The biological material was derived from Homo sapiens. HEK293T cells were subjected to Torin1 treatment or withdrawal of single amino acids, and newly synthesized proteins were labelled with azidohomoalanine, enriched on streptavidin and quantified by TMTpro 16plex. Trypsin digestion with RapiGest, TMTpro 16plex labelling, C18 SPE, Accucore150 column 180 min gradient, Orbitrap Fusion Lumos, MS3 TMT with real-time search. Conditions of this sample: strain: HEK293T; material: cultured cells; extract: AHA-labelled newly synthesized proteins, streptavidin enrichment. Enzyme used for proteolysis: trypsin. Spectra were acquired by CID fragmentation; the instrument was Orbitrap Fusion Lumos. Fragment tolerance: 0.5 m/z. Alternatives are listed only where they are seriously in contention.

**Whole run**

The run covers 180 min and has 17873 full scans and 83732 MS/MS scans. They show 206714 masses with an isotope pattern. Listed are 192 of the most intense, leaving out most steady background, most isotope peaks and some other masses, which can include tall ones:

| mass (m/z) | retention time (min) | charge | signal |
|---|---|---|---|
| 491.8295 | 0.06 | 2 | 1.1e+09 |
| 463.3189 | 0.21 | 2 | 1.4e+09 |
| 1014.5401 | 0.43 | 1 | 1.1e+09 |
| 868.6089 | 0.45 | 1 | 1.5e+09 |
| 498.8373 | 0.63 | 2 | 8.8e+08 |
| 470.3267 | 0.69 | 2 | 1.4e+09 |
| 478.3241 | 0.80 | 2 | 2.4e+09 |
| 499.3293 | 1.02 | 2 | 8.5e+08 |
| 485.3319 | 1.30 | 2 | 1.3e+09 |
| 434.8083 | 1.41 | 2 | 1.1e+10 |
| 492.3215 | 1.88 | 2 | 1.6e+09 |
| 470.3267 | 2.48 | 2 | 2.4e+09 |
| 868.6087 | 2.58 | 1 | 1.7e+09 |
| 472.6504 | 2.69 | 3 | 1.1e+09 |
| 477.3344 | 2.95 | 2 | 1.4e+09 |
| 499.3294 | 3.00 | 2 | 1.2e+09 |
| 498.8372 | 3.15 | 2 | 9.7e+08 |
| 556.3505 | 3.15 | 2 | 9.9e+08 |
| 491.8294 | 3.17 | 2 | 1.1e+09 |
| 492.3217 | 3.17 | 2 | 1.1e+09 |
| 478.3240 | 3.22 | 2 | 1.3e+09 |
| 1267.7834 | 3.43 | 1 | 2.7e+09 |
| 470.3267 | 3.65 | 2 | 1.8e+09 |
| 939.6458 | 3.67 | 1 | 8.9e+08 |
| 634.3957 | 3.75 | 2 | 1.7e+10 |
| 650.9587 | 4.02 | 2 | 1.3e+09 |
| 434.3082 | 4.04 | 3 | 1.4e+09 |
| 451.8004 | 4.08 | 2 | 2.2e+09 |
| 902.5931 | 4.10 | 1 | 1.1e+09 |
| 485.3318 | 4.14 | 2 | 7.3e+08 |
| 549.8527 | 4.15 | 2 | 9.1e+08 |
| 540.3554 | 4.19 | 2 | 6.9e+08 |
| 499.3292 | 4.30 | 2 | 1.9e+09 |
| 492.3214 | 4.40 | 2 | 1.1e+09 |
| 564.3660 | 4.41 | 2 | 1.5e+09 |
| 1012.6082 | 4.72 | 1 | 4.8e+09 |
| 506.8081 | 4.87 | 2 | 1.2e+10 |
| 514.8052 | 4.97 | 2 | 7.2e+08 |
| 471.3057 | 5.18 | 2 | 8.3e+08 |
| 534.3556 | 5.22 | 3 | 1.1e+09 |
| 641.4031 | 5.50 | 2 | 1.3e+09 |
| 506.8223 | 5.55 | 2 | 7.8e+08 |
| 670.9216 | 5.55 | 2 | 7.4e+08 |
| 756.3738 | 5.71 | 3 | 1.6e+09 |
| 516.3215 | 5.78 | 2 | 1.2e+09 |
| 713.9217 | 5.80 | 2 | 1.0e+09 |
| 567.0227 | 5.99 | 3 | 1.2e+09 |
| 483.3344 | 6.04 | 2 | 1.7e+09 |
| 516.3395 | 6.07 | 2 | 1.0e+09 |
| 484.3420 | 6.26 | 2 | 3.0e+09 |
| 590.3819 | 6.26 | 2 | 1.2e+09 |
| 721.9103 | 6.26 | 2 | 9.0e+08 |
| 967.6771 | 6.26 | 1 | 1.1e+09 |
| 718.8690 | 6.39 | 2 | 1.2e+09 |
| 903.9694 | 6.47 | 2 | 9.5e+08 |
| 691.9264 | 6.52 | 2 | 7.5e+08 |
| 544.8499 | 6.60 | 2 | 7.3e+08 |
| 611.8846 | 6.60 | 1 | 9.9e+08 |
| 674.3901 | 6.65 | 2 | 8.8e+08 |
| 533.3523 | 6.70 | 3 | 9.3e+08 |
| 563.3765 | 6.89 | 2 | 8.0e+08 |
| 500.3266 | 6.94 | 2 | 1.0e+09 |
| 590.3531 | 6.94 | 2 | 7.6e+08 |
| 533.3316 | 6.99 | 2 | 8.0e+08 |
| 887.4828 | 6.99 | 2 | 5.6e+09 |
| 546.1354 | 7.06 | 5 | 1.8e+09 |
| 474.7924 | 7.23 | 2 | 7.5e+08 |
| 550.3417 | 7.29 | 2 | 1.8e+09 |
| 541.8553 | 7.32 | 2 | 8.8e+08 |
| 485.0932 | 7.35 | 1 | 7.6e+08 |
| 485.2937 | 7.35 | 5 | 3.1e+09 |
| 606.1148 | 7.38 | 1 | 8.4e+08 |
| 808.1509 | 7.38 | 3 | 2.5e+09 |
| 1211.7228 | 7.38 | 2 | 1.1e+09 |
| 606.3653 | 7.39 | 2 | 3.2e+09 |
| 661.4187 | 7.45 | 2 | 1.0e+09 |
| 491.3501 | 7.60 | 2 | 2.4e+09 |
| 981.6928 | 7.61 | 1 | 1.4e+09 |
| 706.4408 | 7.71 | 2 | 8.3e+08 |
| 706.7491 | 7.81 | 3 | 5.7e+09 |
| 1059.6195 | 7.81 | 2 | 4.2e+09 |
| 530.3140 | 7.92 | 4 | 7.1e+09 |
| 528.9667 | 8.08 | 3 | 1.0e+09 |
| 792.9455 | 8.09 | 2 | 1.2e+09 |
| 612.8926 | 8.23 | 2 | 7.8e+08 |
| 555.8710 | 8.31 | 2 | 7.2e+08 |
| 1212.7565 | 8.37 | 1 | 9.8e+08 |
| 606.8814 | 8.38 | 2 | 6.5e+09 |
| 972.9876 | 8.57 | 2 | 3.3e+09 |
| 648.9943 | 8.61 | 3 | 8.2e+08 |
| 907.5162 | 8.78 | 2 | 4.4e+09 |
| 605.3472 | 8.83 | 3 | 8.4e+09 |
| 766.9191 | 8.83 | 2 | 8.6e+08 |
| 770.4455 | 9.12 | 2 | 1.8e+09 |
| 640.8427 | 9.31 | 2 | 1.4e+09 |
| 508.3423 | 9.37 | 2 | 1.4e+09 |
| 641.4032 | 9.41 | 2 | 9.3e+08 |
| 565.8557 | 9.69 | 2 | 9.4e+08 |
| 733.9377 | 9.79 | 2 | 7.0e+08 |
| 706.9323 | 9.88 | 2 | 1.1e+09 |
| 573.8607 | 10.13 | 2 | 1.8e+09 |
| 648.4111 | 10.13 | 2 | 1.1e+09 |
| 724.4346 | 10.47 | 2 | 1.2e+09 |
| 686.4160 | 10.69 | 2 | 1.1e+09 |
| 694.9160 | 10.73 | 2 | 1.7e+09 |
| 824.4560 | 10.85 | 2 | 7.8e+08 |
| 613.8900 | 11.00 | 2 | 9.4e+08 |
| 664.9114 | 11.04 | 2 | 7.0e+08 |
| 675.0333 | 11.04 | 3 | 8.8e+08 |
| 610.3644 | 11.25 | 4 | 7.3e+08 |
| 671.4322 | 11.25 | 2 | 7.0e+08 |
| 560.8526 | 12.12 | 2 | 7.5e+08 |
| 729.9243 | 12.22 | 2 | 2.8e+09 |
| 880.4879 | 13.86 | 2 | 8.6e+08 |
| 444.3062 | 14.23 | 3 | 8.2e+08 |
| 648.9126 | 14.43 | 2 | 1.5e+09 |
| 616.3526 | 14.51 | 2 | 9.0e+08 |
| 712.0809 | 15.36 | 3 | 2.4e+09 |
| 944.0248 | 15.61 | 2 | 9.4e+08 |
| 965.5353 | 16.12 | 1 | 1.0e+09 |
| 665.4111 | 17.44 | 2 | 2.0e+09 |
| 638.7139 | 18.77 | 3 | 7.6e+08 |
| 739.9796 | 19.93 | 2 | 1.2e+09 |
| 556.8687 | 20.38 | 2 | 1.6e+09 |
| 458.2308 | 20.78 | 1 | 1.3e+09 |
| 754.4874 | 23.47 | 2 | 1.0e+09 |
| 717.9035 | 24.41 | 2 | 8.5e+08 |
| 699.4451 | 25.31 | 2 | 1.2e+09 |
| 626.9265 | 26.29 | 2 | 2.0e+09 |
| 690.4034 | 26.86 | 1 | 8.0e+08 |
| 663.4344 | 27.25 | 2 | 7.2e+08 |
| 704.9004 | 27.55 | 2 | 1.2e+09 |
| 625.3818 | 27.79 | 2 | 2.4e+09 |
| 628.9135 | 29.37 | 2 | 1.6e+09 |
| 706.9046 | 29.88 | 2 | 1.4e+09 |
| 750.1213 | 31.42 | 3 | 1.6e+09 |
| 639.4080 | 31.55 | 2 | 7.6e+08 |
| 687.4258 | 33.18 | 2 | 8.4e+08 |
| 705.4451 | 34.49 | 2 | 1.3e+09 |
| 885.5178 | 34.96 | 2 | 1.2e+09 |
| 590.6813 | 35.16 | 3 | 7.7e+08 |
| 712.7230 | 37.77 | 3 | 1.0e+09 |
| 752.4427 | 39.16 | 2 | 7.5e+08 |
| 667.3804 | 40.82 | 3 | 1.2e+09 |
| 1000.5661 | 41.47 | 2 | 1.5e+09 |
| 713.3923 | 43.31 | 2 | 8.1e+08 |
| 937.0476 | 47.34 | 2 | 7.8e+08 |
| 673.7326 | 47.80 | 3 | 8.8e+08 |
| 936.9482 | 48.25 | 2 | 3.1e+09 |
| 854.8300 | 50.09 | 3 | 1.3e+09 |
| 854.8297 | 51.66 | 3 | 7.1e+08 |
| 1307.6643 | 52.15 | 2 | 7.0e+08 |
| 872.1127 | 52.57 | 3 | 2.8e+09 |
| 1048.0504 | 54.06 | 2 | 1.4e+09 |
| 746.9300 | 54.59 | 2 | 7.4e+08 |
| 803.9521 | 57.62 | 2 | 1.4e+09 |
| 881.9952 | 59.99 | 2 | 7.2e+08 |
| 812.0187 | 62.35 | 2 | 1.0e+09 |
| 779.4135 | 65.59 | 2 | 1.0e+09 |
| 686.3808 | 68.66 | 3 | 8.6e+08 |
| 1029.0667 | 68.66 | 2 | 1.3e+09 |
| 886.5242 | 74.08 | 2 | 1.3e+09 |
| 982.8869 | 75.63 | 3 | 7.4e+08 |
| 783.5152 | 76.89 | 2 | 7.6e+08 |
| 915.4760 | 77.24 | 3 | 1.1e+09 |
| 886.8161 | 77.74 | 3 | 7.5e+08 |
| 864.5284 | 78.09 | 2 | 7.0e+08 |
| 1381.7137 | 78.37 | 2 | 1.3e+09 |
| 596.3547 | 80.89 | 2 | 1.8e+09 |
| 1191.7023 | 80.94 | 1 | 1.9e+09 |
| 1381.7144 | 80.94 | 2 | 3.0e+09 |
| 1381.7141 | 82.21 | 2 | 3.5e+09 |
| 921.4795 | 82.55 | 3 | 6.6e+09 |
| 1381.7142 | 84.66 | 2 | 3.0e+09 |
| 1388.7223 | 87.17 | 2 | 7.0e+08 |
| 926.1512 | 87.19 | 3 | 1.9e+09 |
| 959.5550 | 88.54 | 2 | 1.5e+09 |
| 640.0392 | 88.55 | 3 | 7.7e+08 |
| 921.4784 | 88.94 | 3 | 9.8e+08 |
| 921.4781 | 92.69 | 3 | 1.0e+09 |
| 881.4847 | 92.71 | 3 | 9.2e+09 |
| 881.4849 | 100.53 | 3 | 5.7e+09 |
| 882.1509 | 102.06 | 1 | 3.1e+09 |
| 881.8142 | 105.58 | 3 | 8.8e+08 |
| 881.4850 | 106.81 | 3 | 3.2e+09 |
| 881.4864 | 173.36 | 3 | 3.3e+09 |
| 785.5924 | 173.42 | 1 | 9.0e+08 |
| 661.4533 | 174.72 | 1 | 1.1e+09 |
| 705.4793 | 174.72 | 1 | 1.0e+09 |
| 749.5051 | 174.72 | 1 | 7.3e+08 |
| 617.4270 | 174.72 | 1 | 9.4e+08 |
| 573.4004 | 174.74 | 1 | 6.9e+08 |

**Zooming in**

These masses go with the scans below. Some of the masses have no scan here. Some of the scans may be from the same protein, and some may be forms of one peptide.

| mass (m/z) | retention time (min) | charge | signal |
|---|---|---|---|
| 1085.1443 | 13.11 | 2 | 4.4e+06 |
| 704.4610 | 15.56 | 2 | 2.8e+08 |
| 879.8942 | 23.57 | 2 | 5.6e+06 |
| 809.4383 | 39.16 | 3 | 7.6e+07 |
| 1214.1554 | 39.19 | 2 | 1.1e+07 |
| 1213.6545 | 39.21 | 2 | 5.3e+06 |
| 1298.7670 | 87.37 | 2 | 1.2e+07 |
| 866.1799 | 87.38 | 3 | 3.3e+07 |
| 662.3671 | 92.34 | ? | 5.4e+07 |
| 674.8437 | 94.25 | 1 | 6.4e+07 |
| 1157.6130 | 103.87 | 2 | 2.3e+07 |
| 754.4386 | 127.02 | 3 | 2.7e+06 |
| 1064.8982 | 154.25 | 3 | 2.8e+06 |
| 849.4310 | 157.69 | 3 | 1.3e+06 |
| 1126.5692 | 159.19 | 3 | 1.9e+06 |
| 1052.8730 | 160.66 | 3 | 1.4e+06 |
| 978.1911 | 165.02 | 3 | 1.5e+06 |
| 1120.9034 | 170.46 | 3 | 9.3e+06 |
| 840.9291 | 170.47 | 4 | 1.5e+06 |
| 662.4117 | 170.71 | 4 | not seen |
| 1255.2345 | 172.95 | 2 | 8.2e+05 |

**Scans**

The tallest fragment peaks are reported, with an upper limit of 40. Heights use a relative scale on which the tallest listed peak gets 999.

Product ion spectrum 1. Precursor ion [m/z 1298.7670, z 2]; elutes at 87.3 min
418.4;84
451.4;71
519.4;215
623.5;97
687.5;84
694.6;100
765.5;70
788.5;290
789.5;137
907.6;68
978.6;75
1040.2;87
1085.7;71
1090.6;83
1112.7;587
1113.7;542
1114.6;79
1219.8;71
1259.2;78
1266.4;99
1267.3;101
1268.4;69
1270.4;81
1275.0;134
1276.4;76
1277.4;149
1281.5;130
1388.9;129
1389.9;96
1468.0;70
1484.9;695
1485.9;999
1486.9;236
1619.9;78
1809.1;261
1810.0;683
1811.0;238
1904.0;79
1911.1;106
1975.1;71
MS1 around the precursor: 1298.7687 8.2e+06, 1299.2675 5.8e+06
Fragment matches: y1 +K(+304.21) = 451.4 | y3 +TA = 623.5 | y5 +AA = 765.5 | y7 +AA = 907.6 | y8 +A = 978.6 | y11 +AAV = 1219.8 | y14 +PPA = 1484.9 | y18 = 1809.1 | y22 2+ = 1090.6 | b1 +(+304.21)-L = 418.4 | b2 +T = 519.4 | b4 +PA = 687.5 | b5 +T = 788.5 | b9 = 1112.7 | y14-NH3 = 1468.0 | y4 or y13 2+ = 694.6 | b5 isotope = 789.5
Best match: (+304.21)-LTPATPGGLPPAAAVAAAAATAK(+304.21)
Probability correct: 99%

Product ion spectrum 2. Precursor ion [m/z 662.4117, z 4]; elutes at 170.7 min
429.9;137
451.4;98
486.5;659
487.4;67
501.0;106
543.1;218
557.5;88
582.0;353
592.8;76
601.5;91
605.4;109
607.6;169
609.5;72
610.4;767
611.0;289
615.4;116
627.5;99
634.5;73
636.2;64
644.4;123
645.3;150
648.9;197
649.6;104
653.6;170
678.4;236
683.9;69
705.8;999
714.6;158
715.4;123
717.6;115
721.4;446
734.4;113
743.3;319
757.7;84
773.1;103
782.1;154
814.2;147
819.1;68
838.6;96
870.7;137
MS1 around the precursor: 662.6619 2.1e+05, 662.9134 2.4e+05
Fragment matches: y4 = 486.5 | y5 +E = 615.4 | y7 2+ +DK(+304.21) = 582.0 | y8 2+ +G = 610.4 | y11 2+ +ETL = 782.1 | y12 2+ +L = 838.6 | b10 2+ = 714.6 | b11 2+ +G = 743.3 | b10-H2O 2+ = 705.8 | y4 isotope = 487.4
Best match: (+304.21)-TILLLLLETLGDK(+304.21)EPTIR
Probability correct: 90%

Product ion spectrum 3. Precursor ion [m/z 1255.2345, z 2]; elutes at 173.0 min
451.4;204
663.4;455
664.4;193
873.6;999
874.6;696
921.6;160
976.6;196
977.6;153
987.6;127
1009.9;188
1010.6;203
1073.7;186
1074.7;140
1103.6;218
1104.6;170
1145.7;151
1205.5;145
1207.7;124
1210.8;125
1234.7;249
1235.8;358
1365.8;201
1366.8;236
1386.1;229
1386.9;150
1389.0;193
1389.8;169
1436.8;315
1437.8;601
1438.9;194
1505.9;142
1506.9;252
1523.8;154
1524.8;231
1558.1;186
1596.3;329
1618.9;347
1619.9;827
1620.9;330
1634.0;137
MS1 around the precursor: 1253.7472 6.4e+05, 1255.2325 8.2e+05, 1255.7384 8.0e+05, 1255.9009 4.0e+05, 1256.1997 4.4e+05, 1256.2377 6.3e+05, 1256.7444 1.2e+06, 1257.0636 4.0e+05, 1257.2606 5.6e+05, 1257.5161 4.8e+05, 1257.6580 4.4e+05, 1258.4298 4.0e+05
Fragment matches: y1 +K(+304.21) = 451.4 | y3 +PD = 663.4 | y5 +PL = 873.6 | y7 +SI = 1073.7 | y10 +LMA = 1389.0 | b5 = 921.6 | b8 +SIL = 1234.7 | b9 +M = 1365.8 | b10 +A = 1436.8 | b11 +S = 1523.8 | b7-H2O = 1103.6 | b11-H2O = 1505.9 | b11-NH3 = 1506.9 | y3 isotope = 664.4 | y5 isotope = 874.6 | y7 isotope = 1074.7 | y10 isotope = 1389.8
Best match: (+304.21)-LEQFVSILMASIPLPDK(+304.21)
Probability correct: 99%

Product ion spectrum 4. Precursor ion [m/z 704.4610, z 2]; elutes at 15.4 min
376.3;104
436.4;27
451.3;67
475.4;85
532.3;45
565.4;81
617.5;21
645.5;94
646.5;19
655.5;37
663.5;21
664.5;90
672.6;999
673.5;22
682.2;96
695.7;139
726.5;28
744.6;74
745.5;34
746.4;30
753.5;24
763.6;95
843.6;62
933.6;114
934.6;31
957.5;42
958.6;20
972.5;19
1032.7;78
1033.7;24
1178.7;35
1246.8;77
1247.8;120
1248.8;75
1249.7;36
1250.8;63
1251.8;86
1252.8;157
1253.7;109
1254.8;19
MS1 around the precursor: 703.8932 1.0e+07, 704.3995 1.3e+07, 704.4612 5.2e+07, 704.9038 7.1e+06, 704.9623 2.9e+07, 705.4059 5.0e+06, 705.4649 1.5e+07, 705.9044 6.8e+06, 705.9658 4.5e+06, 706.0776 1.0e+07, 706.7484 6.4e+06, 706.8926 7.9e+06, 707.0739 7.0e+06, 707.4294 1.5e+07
Fragment matches: y1 +K(+304.21) = 451.3 | y3 +VI = 663.5 | y7 = 933.6 | b2 +(+304.21)-LG = 475.4 | b3 +G = 532.3 | b8 = 957.5 | y3-H2O = 645.5 | precursor-H2O 2+ = 695.7 | y7 isotope = 934.6 | b8 isotope = 958.6
Best match: (+304.21)-LGGGVGVIK(+304.21)
Probability correct: 55%
Also possible: (+304.21)-NLLAQIK(+304.21) - 10%
More than one peptide fits the precursor and some of the fragments.

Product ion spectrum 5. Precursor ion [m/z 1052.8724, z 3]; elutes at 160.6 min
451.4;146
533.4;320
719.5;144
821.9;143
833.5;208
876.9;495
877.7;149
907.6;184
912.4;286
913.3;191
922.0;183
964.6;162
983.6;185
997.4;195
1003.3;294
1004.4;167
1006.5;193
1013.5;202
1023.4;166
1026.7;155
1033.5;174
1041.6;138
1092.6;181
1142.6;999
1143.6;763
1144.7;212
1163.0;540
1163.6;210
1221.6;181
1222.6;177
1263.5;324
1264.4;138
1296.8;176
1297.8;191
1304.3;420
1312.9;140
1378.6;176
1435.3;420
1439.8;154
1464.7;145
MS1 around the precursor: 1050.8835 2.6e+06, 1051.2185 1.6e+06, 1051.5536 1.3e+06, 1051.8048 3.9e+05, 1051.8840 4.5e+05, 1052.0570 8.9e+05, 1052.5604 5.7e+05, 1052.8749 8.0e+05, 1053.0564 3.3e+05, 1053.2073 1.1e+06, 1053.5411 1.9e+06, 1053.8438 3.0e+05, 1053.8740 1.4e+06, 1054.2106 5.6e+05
Fragment matches: y5 = 533.4 | y7 +SV = 719.5 | y8 +N = 833.5 | y9 +M = 964.6 | y10 +Q = 1092.6 | y11 +E = 1221.6 | b7 = 1142.6 | b10 +PEA = 1439.8 | b13 2+ +AQL = 876.9 | b14 2+ +A = 912.4 | b16 2+ +LE = 1033.5 | b18 2+ +QM = 1163.0 | b20 2+ +NS = 1263.5 | b21 2+ +V = 1312.9 | b22 2+ +M = 1378.6 | b7 isotope = 1143.6
Best match: (+304.21)-AFVEYEVPEAAQLALEQMNSVMLGGR
Probability correct: 90%

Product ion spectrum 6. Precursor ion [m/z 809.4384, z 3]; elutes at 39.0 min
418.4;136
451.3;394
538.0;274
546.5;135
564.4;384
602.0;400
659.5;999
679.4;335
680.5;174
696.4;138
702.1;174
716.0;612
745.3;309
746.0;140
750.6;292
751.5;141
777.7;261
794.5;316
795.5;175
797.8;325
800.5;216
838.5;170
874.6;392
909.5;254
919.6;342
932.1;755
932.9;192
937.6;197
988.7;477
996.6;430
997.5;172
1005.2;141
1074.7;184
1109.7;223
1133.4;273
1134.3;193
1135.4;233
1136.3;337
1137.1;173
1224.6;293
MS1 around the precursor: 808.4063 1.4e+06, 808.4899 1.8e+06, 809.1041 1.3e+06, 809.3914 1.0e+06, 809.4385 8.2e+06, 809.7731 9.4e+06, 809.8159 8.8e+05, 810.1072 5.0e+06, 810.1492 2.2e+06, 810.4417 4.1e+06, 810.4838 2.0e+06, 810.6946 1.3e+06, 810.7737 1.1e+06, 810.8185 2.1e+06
Fragment matches: y1 +K(+304.21) = 451.3 | y2 +I = 564.4 | y3 +D = 679.4 | y4 +D = 794.5 | y5 +D = 909.5 | y6 +S = 996.6 | y7 +L = 1109.7 | y8 +D = 1224.6 | y10 2+ +HQ = 745.3 | y15 2+ = 1005.2 | b1 +(+304.21)-I = 418.4 | b5 = 838.5 | b6 +V = 937.6 | b7 +H = 1074.7 | b7 2+ = 538.0 | b8 2+ +Q = 602.0 | b9 2+ +D = 659.5 | b10 2+ +L = 716.0 | b13 2+ +SDD = 874.6 | b14 2+ +D = 932.1 | b15 2+ +I = 988.7 | b6-H2O = 919.6 | b11-H2O 2+ = 750.6 | y2-H2O or y7-H2O 2+ = 546.5 | y4 isotope = 795.5 | y6 isotope = 997.5
Best match: (+304.21)-IYVASVHQDLSDDDIK(+304.21)
Probability correct: 99%

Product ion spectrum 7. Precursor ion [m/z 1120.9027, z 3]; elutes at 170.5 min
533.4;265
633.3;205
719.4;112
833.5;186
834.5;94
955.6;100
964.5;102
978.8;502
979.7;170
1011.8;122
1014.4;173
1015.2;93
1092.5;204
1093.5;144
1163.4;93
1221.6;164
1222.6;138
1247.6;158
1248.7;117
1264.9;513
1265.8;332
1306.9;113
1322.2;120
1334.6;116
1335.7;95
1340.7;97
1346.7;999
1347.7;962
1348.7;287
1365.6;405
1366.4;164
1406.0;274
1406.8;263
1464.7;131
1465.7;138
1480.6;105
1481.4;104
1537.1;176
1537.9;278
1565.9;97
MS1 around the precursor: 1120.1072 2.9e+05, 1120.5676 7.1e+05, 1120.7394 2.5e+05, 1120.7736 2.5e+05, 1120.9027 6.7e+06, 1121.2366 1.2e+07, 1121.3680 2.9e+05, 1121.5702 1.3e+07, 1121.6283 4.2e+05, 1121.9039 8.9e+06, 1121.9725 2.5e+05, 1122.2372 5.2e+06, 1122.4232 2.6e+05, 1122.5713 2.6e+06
Against scan 5, this peptide measures about 204.09 Da heavier. Recurring here: scan 5's y5, y7, y8, y9, y10 and y11. Moved by the same mass, divided by the ion's charge: scan 5's b7 to 1346.7 (b9 here), b13 2+ to 978.8 (b15 2+ here), b14 2+ to 1014.4 (b16 2+ here), b18 2+ to 1264.9 (b20 2+ here), b20 2+ to 1365.6 (b22 2+ here).
Fragment matches: y5 = 533.4 | y7 +SV = 719.4 | y8 +N = 833.5 | y9 +M = 964.5 | y10 +Q = 1092.5 | y11 +E = 1221.6 | y12 +L = 1334.6 | b6 = 955.6 | b8 +YE = 1247.6 | b9 +V = 1346.7 | b15 2+ = 978.8 | b16 2+ +A = 1014.4 | b20 2+ = 1264.9 | b22 2+ +NS = 1365.6 | b24 2+ +VM = 1480.6 | b25 2+ +L = 1537.1 | b23-H2O 2+ = 1406.0 | y8 isotope = 834.5 | y10 isotope = 1093.5 | y11 isotope = 1222.6 | b8 isotope = 1248.7 | y12 isotope = 1335.7 | b9 isotope = 1347.7
Best match: (+304.21)-GFAFVEYEVPEAAQLALEQMNSVMLGGR
Probability correct: 90%

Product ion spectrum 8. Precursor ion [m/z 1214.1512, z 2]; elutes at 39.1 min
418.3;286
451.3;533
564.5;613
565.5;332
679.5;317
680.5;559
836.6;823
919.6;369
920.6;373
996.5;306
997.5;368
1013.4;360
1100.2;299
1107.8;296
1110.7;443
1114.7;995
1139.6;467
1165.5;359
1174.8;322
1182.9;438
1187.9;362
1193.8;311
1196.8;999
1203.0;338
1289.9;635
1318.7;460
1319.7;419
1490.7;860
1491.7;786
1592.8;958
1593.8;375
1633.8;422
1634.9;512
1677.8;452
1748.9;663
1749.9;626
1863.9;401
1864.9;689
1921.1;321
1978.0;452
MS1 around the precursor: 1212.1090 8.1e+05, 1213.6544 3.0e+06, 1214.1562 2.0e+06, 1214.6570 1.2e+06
Compared with scan 6, this peptide measures about 0.99 Da heavier. Shared peaks include scan 6's b1, y1, y2, y3 and y6.
Fragment matches: y1 +K(+304.21) = 451.3 | y2 +I = 564.5 | y3 +D = 679.5 | y6 +SDD = 996.5 | y10 = 1490.7 | b1 +(+304.21)-I = 418.3 | b3 +YV = 680.5 | b9 = 1318.7 | b12 +LSD = 1633.8 | b13 +D = 1748.9 | b14 +D = 1863.9 | b6-H2O = 919.6 | b9 isotope = 1319.7 | y10 isotope = 1491.7 | b12 isotope = 1634.9 | b13 isotope = 1749.9
Best match: (+304.21)-IYVASVHQ(+0.98)DLSDDDIK(+304.21)
Probability correct: 60%

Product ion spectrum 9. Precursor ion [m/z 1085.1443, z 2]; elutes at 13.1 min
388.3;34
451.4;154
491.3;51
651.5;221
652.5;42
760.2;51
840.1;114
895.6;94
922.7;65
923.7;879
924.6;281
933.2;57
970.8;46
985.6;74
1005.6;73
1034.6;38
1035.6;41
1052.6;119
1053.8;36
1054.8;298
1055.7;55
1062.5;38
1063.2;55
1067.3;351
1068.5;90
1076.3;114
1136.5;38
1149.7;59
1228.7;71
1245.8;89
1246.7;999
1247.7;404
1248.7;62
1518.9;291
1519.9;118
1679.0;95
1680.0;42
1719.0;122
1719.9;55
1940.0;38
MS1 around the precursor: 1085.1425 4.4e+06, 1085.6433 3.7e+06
Fragment matches: y1 +K(+304.21) = 451.4 | y3 +SI = 651.5 | y7 = 1052.6 | y8 +P = 1149.7 | y9 +P = 1246.7 | y10 +K(+304.21) = 1679.0 | y10 2+ = 840.1 | b1 +(+304.21)-W = 491.3 | b2 +K(+304.21) = 923.7 | b5 +PPQ = 1245.8 | b8 +GTD = 1518.9 | b8 2+ = 760.2 | b10 +SI = 1719.0 | y7-H2O = 1034.6 | y7-NH3 = 1035.6 | a2 = 895.6 | precursor-H2O 2+ = 1076.3 | y3 isotope = 652.5 | y7 isotope = 1053.8 | y9 isotope = 1247.7 | b8 isotope = 1519.9 | y10 isotope = 1680.0 | b10 isotope = 1719.9
Best match: (+304.21)-WK(+304.21)PPQGTDSIK(+304.21)
Probability correct: 99%

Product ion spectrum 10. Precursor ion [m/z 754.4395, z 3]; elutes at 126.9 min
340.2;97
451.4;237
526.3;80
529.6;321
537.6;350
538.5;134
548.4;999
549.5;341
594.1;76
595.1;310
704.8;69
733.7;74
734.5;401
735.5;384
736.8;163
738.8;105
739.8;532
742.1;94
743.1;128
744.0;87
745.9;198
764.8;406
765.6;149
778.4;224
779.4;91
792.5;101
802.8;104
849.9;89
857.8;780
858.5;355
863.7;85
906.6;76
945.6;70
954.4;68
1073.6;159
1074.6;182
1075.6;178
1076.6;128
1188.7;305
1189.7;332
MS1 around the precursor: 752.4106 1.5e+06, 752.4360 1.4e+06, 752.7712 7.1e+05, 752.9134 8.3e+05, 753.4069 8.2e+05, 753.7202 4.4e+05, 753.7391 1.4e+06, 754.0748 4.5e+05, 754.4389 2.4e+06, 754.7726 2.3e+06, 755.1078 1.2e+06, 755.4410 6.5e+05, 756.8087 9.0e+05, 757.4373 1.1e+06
Fragment matches: y1 +K(+304.21) = 451.4 | y2 +P = 548.4 | y3 +W = 734.5 | y6 +PEI = 1073.6 | y7 2+ +L = 594.1 | y12 2+ = 863.7 | b5 = 778.4 | b9 = 1188.7 | b9 2+ = 595.1 | b12 2+ +PEI = 764.8 | b13 2+ +W = 857.8 | y10-H2O 2+ = 733.7 | b8-H2O 2+ = 529.6 | y2 isotope = 549.5 | b5 isotope = 779.4
Best match: (+304.21)-SGSELPSILPEIWPK(+304.21)
Probability correct: 99%

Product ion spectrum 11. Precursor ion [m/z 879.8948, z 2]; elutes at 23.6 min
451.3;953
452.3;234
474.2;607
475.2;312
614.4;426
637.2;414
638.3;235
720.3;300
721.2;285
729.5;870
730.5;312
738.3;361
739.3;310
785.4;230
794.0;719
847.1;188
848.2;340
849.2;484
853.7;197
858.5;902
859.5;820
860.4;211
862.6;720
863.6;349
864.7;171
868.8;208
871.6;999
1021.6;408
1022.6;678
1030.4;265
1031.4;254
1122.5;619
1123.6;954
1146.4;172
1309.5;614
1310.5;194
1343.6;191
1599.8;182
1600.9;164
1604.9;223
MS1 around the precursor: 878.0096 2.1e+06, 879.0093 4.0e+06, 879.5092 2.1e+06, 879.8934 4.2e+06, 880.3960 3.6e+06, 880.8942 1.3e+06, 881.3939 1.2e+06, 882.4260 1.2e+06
Fragment matches: y1 +K(+304.21) = 451.3 | y2 +Y = 614.4 | y3 +D = 729.5 | y4 +E = 858.5 | y5 +Y = 1021.6 | y6 +T = 1122.5 | b4 = 474.2 | b5 +Y = 637.2 | b6 +T = 738.3 | b8 +YE = 1030.4 | b6-H2O = 720.3 | y1 isotope = 452.3 | y3 isotope = 730.5
Best match: (+42.01)-MENGYTYEDYK(+304.21)
Probability correct: 99%

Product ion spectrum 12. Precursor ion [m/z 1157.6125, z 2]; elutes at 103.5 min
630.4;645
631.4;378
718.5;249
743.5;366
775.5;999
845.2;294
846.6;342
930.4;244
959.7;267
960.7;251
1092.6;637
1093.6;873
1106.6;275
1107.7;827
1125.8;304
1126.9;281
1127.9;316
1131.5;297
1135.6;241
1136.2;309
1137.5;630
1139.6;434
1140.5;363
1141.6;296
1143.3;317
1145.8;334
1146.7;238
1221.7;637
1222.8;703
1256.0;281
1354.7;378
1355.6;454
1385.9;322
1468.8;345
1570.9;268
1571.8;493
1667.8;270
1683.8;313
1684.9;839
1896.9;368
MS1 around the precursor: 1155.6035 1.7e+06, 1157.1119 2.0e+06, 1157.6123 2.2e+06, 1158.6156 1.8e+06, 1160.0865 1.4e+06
Fragment matches: y5 = 631.4 | y8 +GEI = 930.4 | y9 +Y = 1093.6 | y11 +FD = 1355.6 | y12 +I = 1468.8 | y14 +AQ = 1667.8 | y16 +TQ = 1896.9 | b4 = 718.5 | b5 +Q = 846.6 | b6 +I = 959.7 | b7 +F = 1106.6 | b8 +D = 1221.7 | b11 +YGE = 1570.9 | b12 +I = 1683.8 | b3-NH3 = 630.4
Best match: (+304.21)-LTQAQIFDYGEIPN(+0.98)FPR
Probability correct: 35%

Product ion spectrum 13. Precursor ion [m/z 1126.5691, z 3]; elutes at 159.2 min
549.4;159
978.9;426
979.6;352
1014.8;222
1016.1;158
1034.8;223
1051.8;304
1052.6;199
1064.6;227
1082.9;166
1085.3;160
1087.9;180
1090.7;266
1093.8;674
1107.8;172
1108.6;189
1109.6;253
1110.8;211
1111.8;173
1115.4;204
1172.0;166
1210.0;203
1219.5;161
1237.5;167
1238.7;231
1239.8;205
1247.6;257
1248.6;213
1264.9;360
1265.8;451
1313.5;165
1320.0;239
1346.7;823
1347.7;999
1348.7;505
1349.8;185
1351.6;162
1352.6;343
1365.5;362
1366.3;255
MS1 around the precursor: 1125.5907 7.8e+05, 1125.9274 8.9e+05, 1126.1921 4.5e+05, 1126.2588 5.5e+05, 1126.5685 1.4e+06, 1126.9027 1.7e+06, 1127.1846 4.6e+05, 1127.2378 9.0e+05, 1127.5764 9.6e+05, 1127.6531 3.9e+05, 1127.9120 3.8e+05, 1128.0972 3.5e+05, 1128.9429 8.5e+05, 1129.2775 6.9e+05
Fragment matches: y5 = 549.4 | y10 = 1108.6 | y11 +E = 1237.5 | y19 2+ = 1016.1 | b8 = 1247.6 | b9 +V = 1346.7 | b15 2+ = 978.9 | b20 2+ = 1264.9 | b22 2+ +NS = 1365.5 | a7 or y10-H2O = 1090.7 | y11-H2O or a8 = 1219.5 | b8 isotope = 1248.6
Best match: (+304.21)-GFAFVEYEVPEAAQLALEQMNSVM(+15.99)LGGR picked at isotope +1
Probability correct: 55%

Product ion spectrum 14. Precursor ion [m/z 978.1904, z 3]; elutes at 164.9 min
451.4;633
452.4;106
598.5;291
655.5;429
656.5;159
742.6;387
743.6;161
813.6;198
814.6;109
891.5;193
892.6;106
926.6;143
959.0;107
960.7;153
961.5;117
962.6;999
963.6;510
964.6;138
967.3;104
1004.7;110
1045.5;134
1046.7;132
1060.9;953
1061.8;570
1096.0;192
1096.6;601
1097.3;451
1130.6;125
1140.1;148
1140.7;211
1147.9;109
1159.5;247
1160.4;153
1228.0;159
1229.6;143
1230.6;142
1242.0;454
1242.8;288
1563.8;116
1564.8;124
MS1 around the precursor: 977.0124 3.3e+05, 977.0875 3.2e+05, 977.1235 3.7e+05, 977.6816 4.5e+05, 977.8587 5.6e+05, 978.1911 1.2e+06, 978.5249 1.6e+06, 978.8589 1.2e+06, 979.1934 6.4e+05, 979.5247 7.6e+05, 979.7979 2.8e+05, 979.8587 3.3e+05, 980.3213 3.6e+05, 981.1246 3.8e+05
Fragment matches: y1 +K(+304.21) = 451.4 | y2 +F = 598.5 | y3 +G = 655.5 | y4 +S = 742.6 | y5 +A = 813.6 | y6 +L = 926.6 | b5 = 891.5 | b6 +A = 962.6 | b11 = 1563.8 | b15 2+ = 1060.9 | b16 2+ +A = 1096.0 | b17 2+ +S = 1140.1 | b19 2+ +GF = 1242.0 | b17-H2O 2+ = 1130.6 | y1 isotope = 452.4 | y3 isotope = 656.5 | y4 isotope = 743.6 | y5 isotope = 814.6 | b5 isotope = 892.6 | b6 isotope = 963.6 | b11 isotope = 1564.8
Best match: (+304.21)-LMDQVAPPMYIWEQLASGFK(+304.21)
Probability correct: 90%

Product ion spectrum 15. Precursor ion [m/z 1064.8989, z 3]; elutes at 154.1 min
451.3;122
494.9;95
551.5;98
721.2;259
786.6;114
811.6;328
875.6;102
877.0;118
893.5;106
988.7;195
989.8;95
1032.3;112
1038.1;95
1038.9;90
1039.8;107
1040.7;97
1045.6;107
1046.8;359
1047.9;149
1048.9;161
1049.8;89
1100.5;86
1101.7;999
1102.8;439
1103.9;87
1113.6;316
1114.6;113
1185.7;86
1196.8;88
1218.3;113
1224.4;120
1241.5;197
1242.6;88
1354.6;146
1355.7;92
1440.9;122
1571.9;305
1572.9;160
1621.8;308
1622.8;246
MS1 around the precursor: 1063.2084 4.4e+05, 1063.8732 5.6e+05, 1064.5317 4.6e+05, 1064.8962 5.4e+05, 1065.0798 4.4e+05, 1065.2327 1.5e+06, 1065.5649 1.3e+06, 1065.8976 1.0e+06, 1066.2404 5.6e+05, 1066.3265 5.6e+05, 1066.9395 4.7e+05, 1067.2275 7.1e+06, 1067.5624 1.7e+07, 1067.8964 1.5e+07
Fragment matches: y8 = 893.5 | y10 +GY = 1113.6 | y11 +Q = 1241.5 | y12 +I = 1354.6 | y15 +PGL = 1621.8 | y15 2+ = 811.6 | y16 2+ +M = 877.0 | y19 2+ +PEI = 1046.8 | b5 = 875.6 | b6 +L = 988.7 | b6 2+ = 494.9 | b7 +L = 1101.7 | b7 2+ = 551.5 | b10 +PEI = 1440.9 | b10 2+ = 721.2 | b11 +M = 1571.9 | b11 2+ = 786.6 | y11-NH3 = 1224.4 | b6 isotope = 989.8 | b7 isotope = 1102.8 | y10 isotope = 1114.6 | y11 isotope = 1242.6 | y12 isotope = 1355.7 | b11 isotope = 1572.9 | y15 isotope = 1622.8
Best match: (+304.21)-ETLNLLLPEIMPGLIQGYDNSESSVR
Probability correct: 90%

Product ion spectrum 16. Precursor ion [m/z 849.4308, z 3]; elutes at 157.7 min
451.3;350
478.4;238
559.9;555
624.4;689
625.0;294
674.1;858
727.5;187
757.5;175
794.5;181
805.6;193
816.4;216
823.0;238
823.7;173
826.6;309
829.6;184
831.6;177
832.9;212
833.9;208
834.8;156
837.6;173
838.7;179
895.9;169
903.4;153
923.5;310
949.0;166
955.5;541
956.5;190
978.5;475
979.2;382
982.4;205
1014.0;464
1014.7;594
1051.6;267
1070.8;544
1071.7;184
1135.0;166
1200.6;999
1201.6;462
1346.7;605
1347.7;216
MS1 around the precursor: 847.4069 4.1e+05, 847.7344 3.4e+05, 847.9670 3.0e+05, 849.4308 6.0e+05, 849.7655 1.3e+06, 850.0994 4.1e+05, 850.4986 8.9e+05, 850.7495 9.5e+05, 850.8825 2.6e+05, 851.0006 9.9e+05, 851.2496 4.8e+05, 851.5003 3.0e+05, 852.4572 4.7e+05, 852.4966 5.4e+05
Relative to scan 7, this peptide measures about 814.42 Da lighter. The peaks in common include that scan's b6, b9, b15 2+ and b16 2+.
Fragment matches: y8 = 903.4 | y11 +PEA = 1200.6 | b4 = 727.5 | b5 +V = 826.6 | b6 +E = 955.5 | b6 2+ = 478.4 | b7 2+ +Y = 559.9 | b8 2+ +E = 624.4 | b9 +V = 1346.7 | b9 2+ = 674.1 | b15 2+ = 978.5 | b16 2+ +A = 1014.0 | b17 2+ +L = 1070.8 | b18 2+ +E = 1135.0 | y11 isotope = 1201.6 | b9 isotope = 1347.7
Best match: (+304.21)-GFAFVEYEVPEAAQLALEQM
Probability correct: 90%

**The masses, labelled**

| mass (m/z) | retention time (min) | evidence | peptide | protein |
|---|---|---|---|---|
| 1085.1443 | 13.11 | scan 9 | (+304.21)-WK(+304.21)PPQGTDSIK(+304.21) | PUF60 |
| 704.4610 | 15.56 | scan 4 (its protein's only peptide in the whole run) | (+304.21)-LGGGVGVIK(+304.21) (uncertain) | KLHL20, if the peptide is right (rests on one peptide) |
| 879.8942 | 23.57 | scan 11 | (+42.01)-MENGYTYEDYK(+304.21) | PNP |
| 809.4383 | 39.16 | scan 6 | (+304.21)-IYVASVHQDLSDDDIK(+304.21) | PUF60 |
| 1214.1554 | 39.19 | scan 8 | (+304.21)-IYVASVHQ(+0.98)DLSDDDIK(+304.21) (uncertain) | PUF60, if the peptide is right |
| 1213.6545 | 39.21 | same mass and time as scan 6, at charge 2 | (+304.21)-IYVASVHQDLSDDDIK(+304.21) | PUF60 |
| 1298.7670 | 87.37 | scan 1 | (+304.21)-LTPATPGGLPPAAAVAAAAATAK(+304.21) | PUF60 |
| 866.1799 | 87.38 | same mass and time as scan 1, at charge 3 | (+304.21)-LTPATPGGLPPAAAVAAAAATAK(+304.21) | PUF60 |
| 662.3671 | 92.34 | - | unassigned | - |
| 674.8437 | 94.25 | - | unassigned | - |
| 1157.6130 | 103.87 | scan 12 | (+304.21)-LTQAQIFDYGEIPN(+0.98)FPR (only a guess) | PNP, if the peptide is right |
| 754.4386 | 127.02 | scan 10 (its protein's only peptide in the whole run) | (+304.21)-SGSELPSILPEIWPK(+304.21) | CDCA5 (rests on one peptide) |
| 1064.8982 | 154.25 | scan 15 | (+304.21)-ETLNLLLPEIMPGLIQGYDNSESSVR | CLASP2 (or a close relative) |
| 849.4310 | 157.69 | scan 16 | (+304.21)-GFAFVEYEVPEAAQLALEQM | PUF60 |
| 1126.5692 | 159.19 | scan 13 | (+304.21)-GFAFVEYEVPEAAQLALEQMNSVM(+15.99)LGGR picked at isotope +1 (uncertain) | PUF60, if the peptide is right |
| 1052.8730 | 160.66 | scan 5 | (+304.21)-AFVEYEVPEAAQLALEQMNSVMLGGR | PUF60 |
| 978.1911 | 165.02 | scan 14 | (+304.21)-LMDQVAPPMYIWEQLASGFK(+304.21) | CLASP2 |
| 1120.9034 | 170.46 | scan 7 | (+304.21)-GFAFVEYEVPEAAQLALEQMNSVMLGGR | PUF60 |
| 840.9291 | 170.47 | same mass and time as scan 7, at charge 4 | (+304.21)-GFAFVEYEVPEAAQLALEQMNSVMLGGR | PUF60 |
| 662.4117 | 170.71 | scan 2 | (+304.21)-TILLLLLETLGDK(+304.21)EPTIR | CLASP2 (or a close relative) |
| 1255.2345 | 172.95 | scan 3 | (+304.21)-LEQFVSILMASIPLPDK(+304.21) | PNP |

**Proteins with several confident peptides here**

- Scans 1, 5, 6, 7, 9 and 16: 6 peptides of Poly(U)-binding-splicing factor PUF60 (PUF60, Q9UHX1). These scans cover residues 33-43, 171-198, 228-243 and 310-332 of its 559 residues. Scans 8 and 13 may belong here too.
- Scans 2, 14 and 15: 3 peptides of Isoform 3 of CLIP-associating protein 2 (CLASP2, O75122-3). These scans cover residues 118-137, 1323-1340 and 1433-1458 of its 1515 residues. 2 of the peptides could also come from a close relative.
- Scans 3 and 11: 2 peptides of Purine nucleoside phosphorylase (PNP, P00491). These scans cover residues 1-11 and 271-287 of its 289 residues. Scan 12 may belong here too.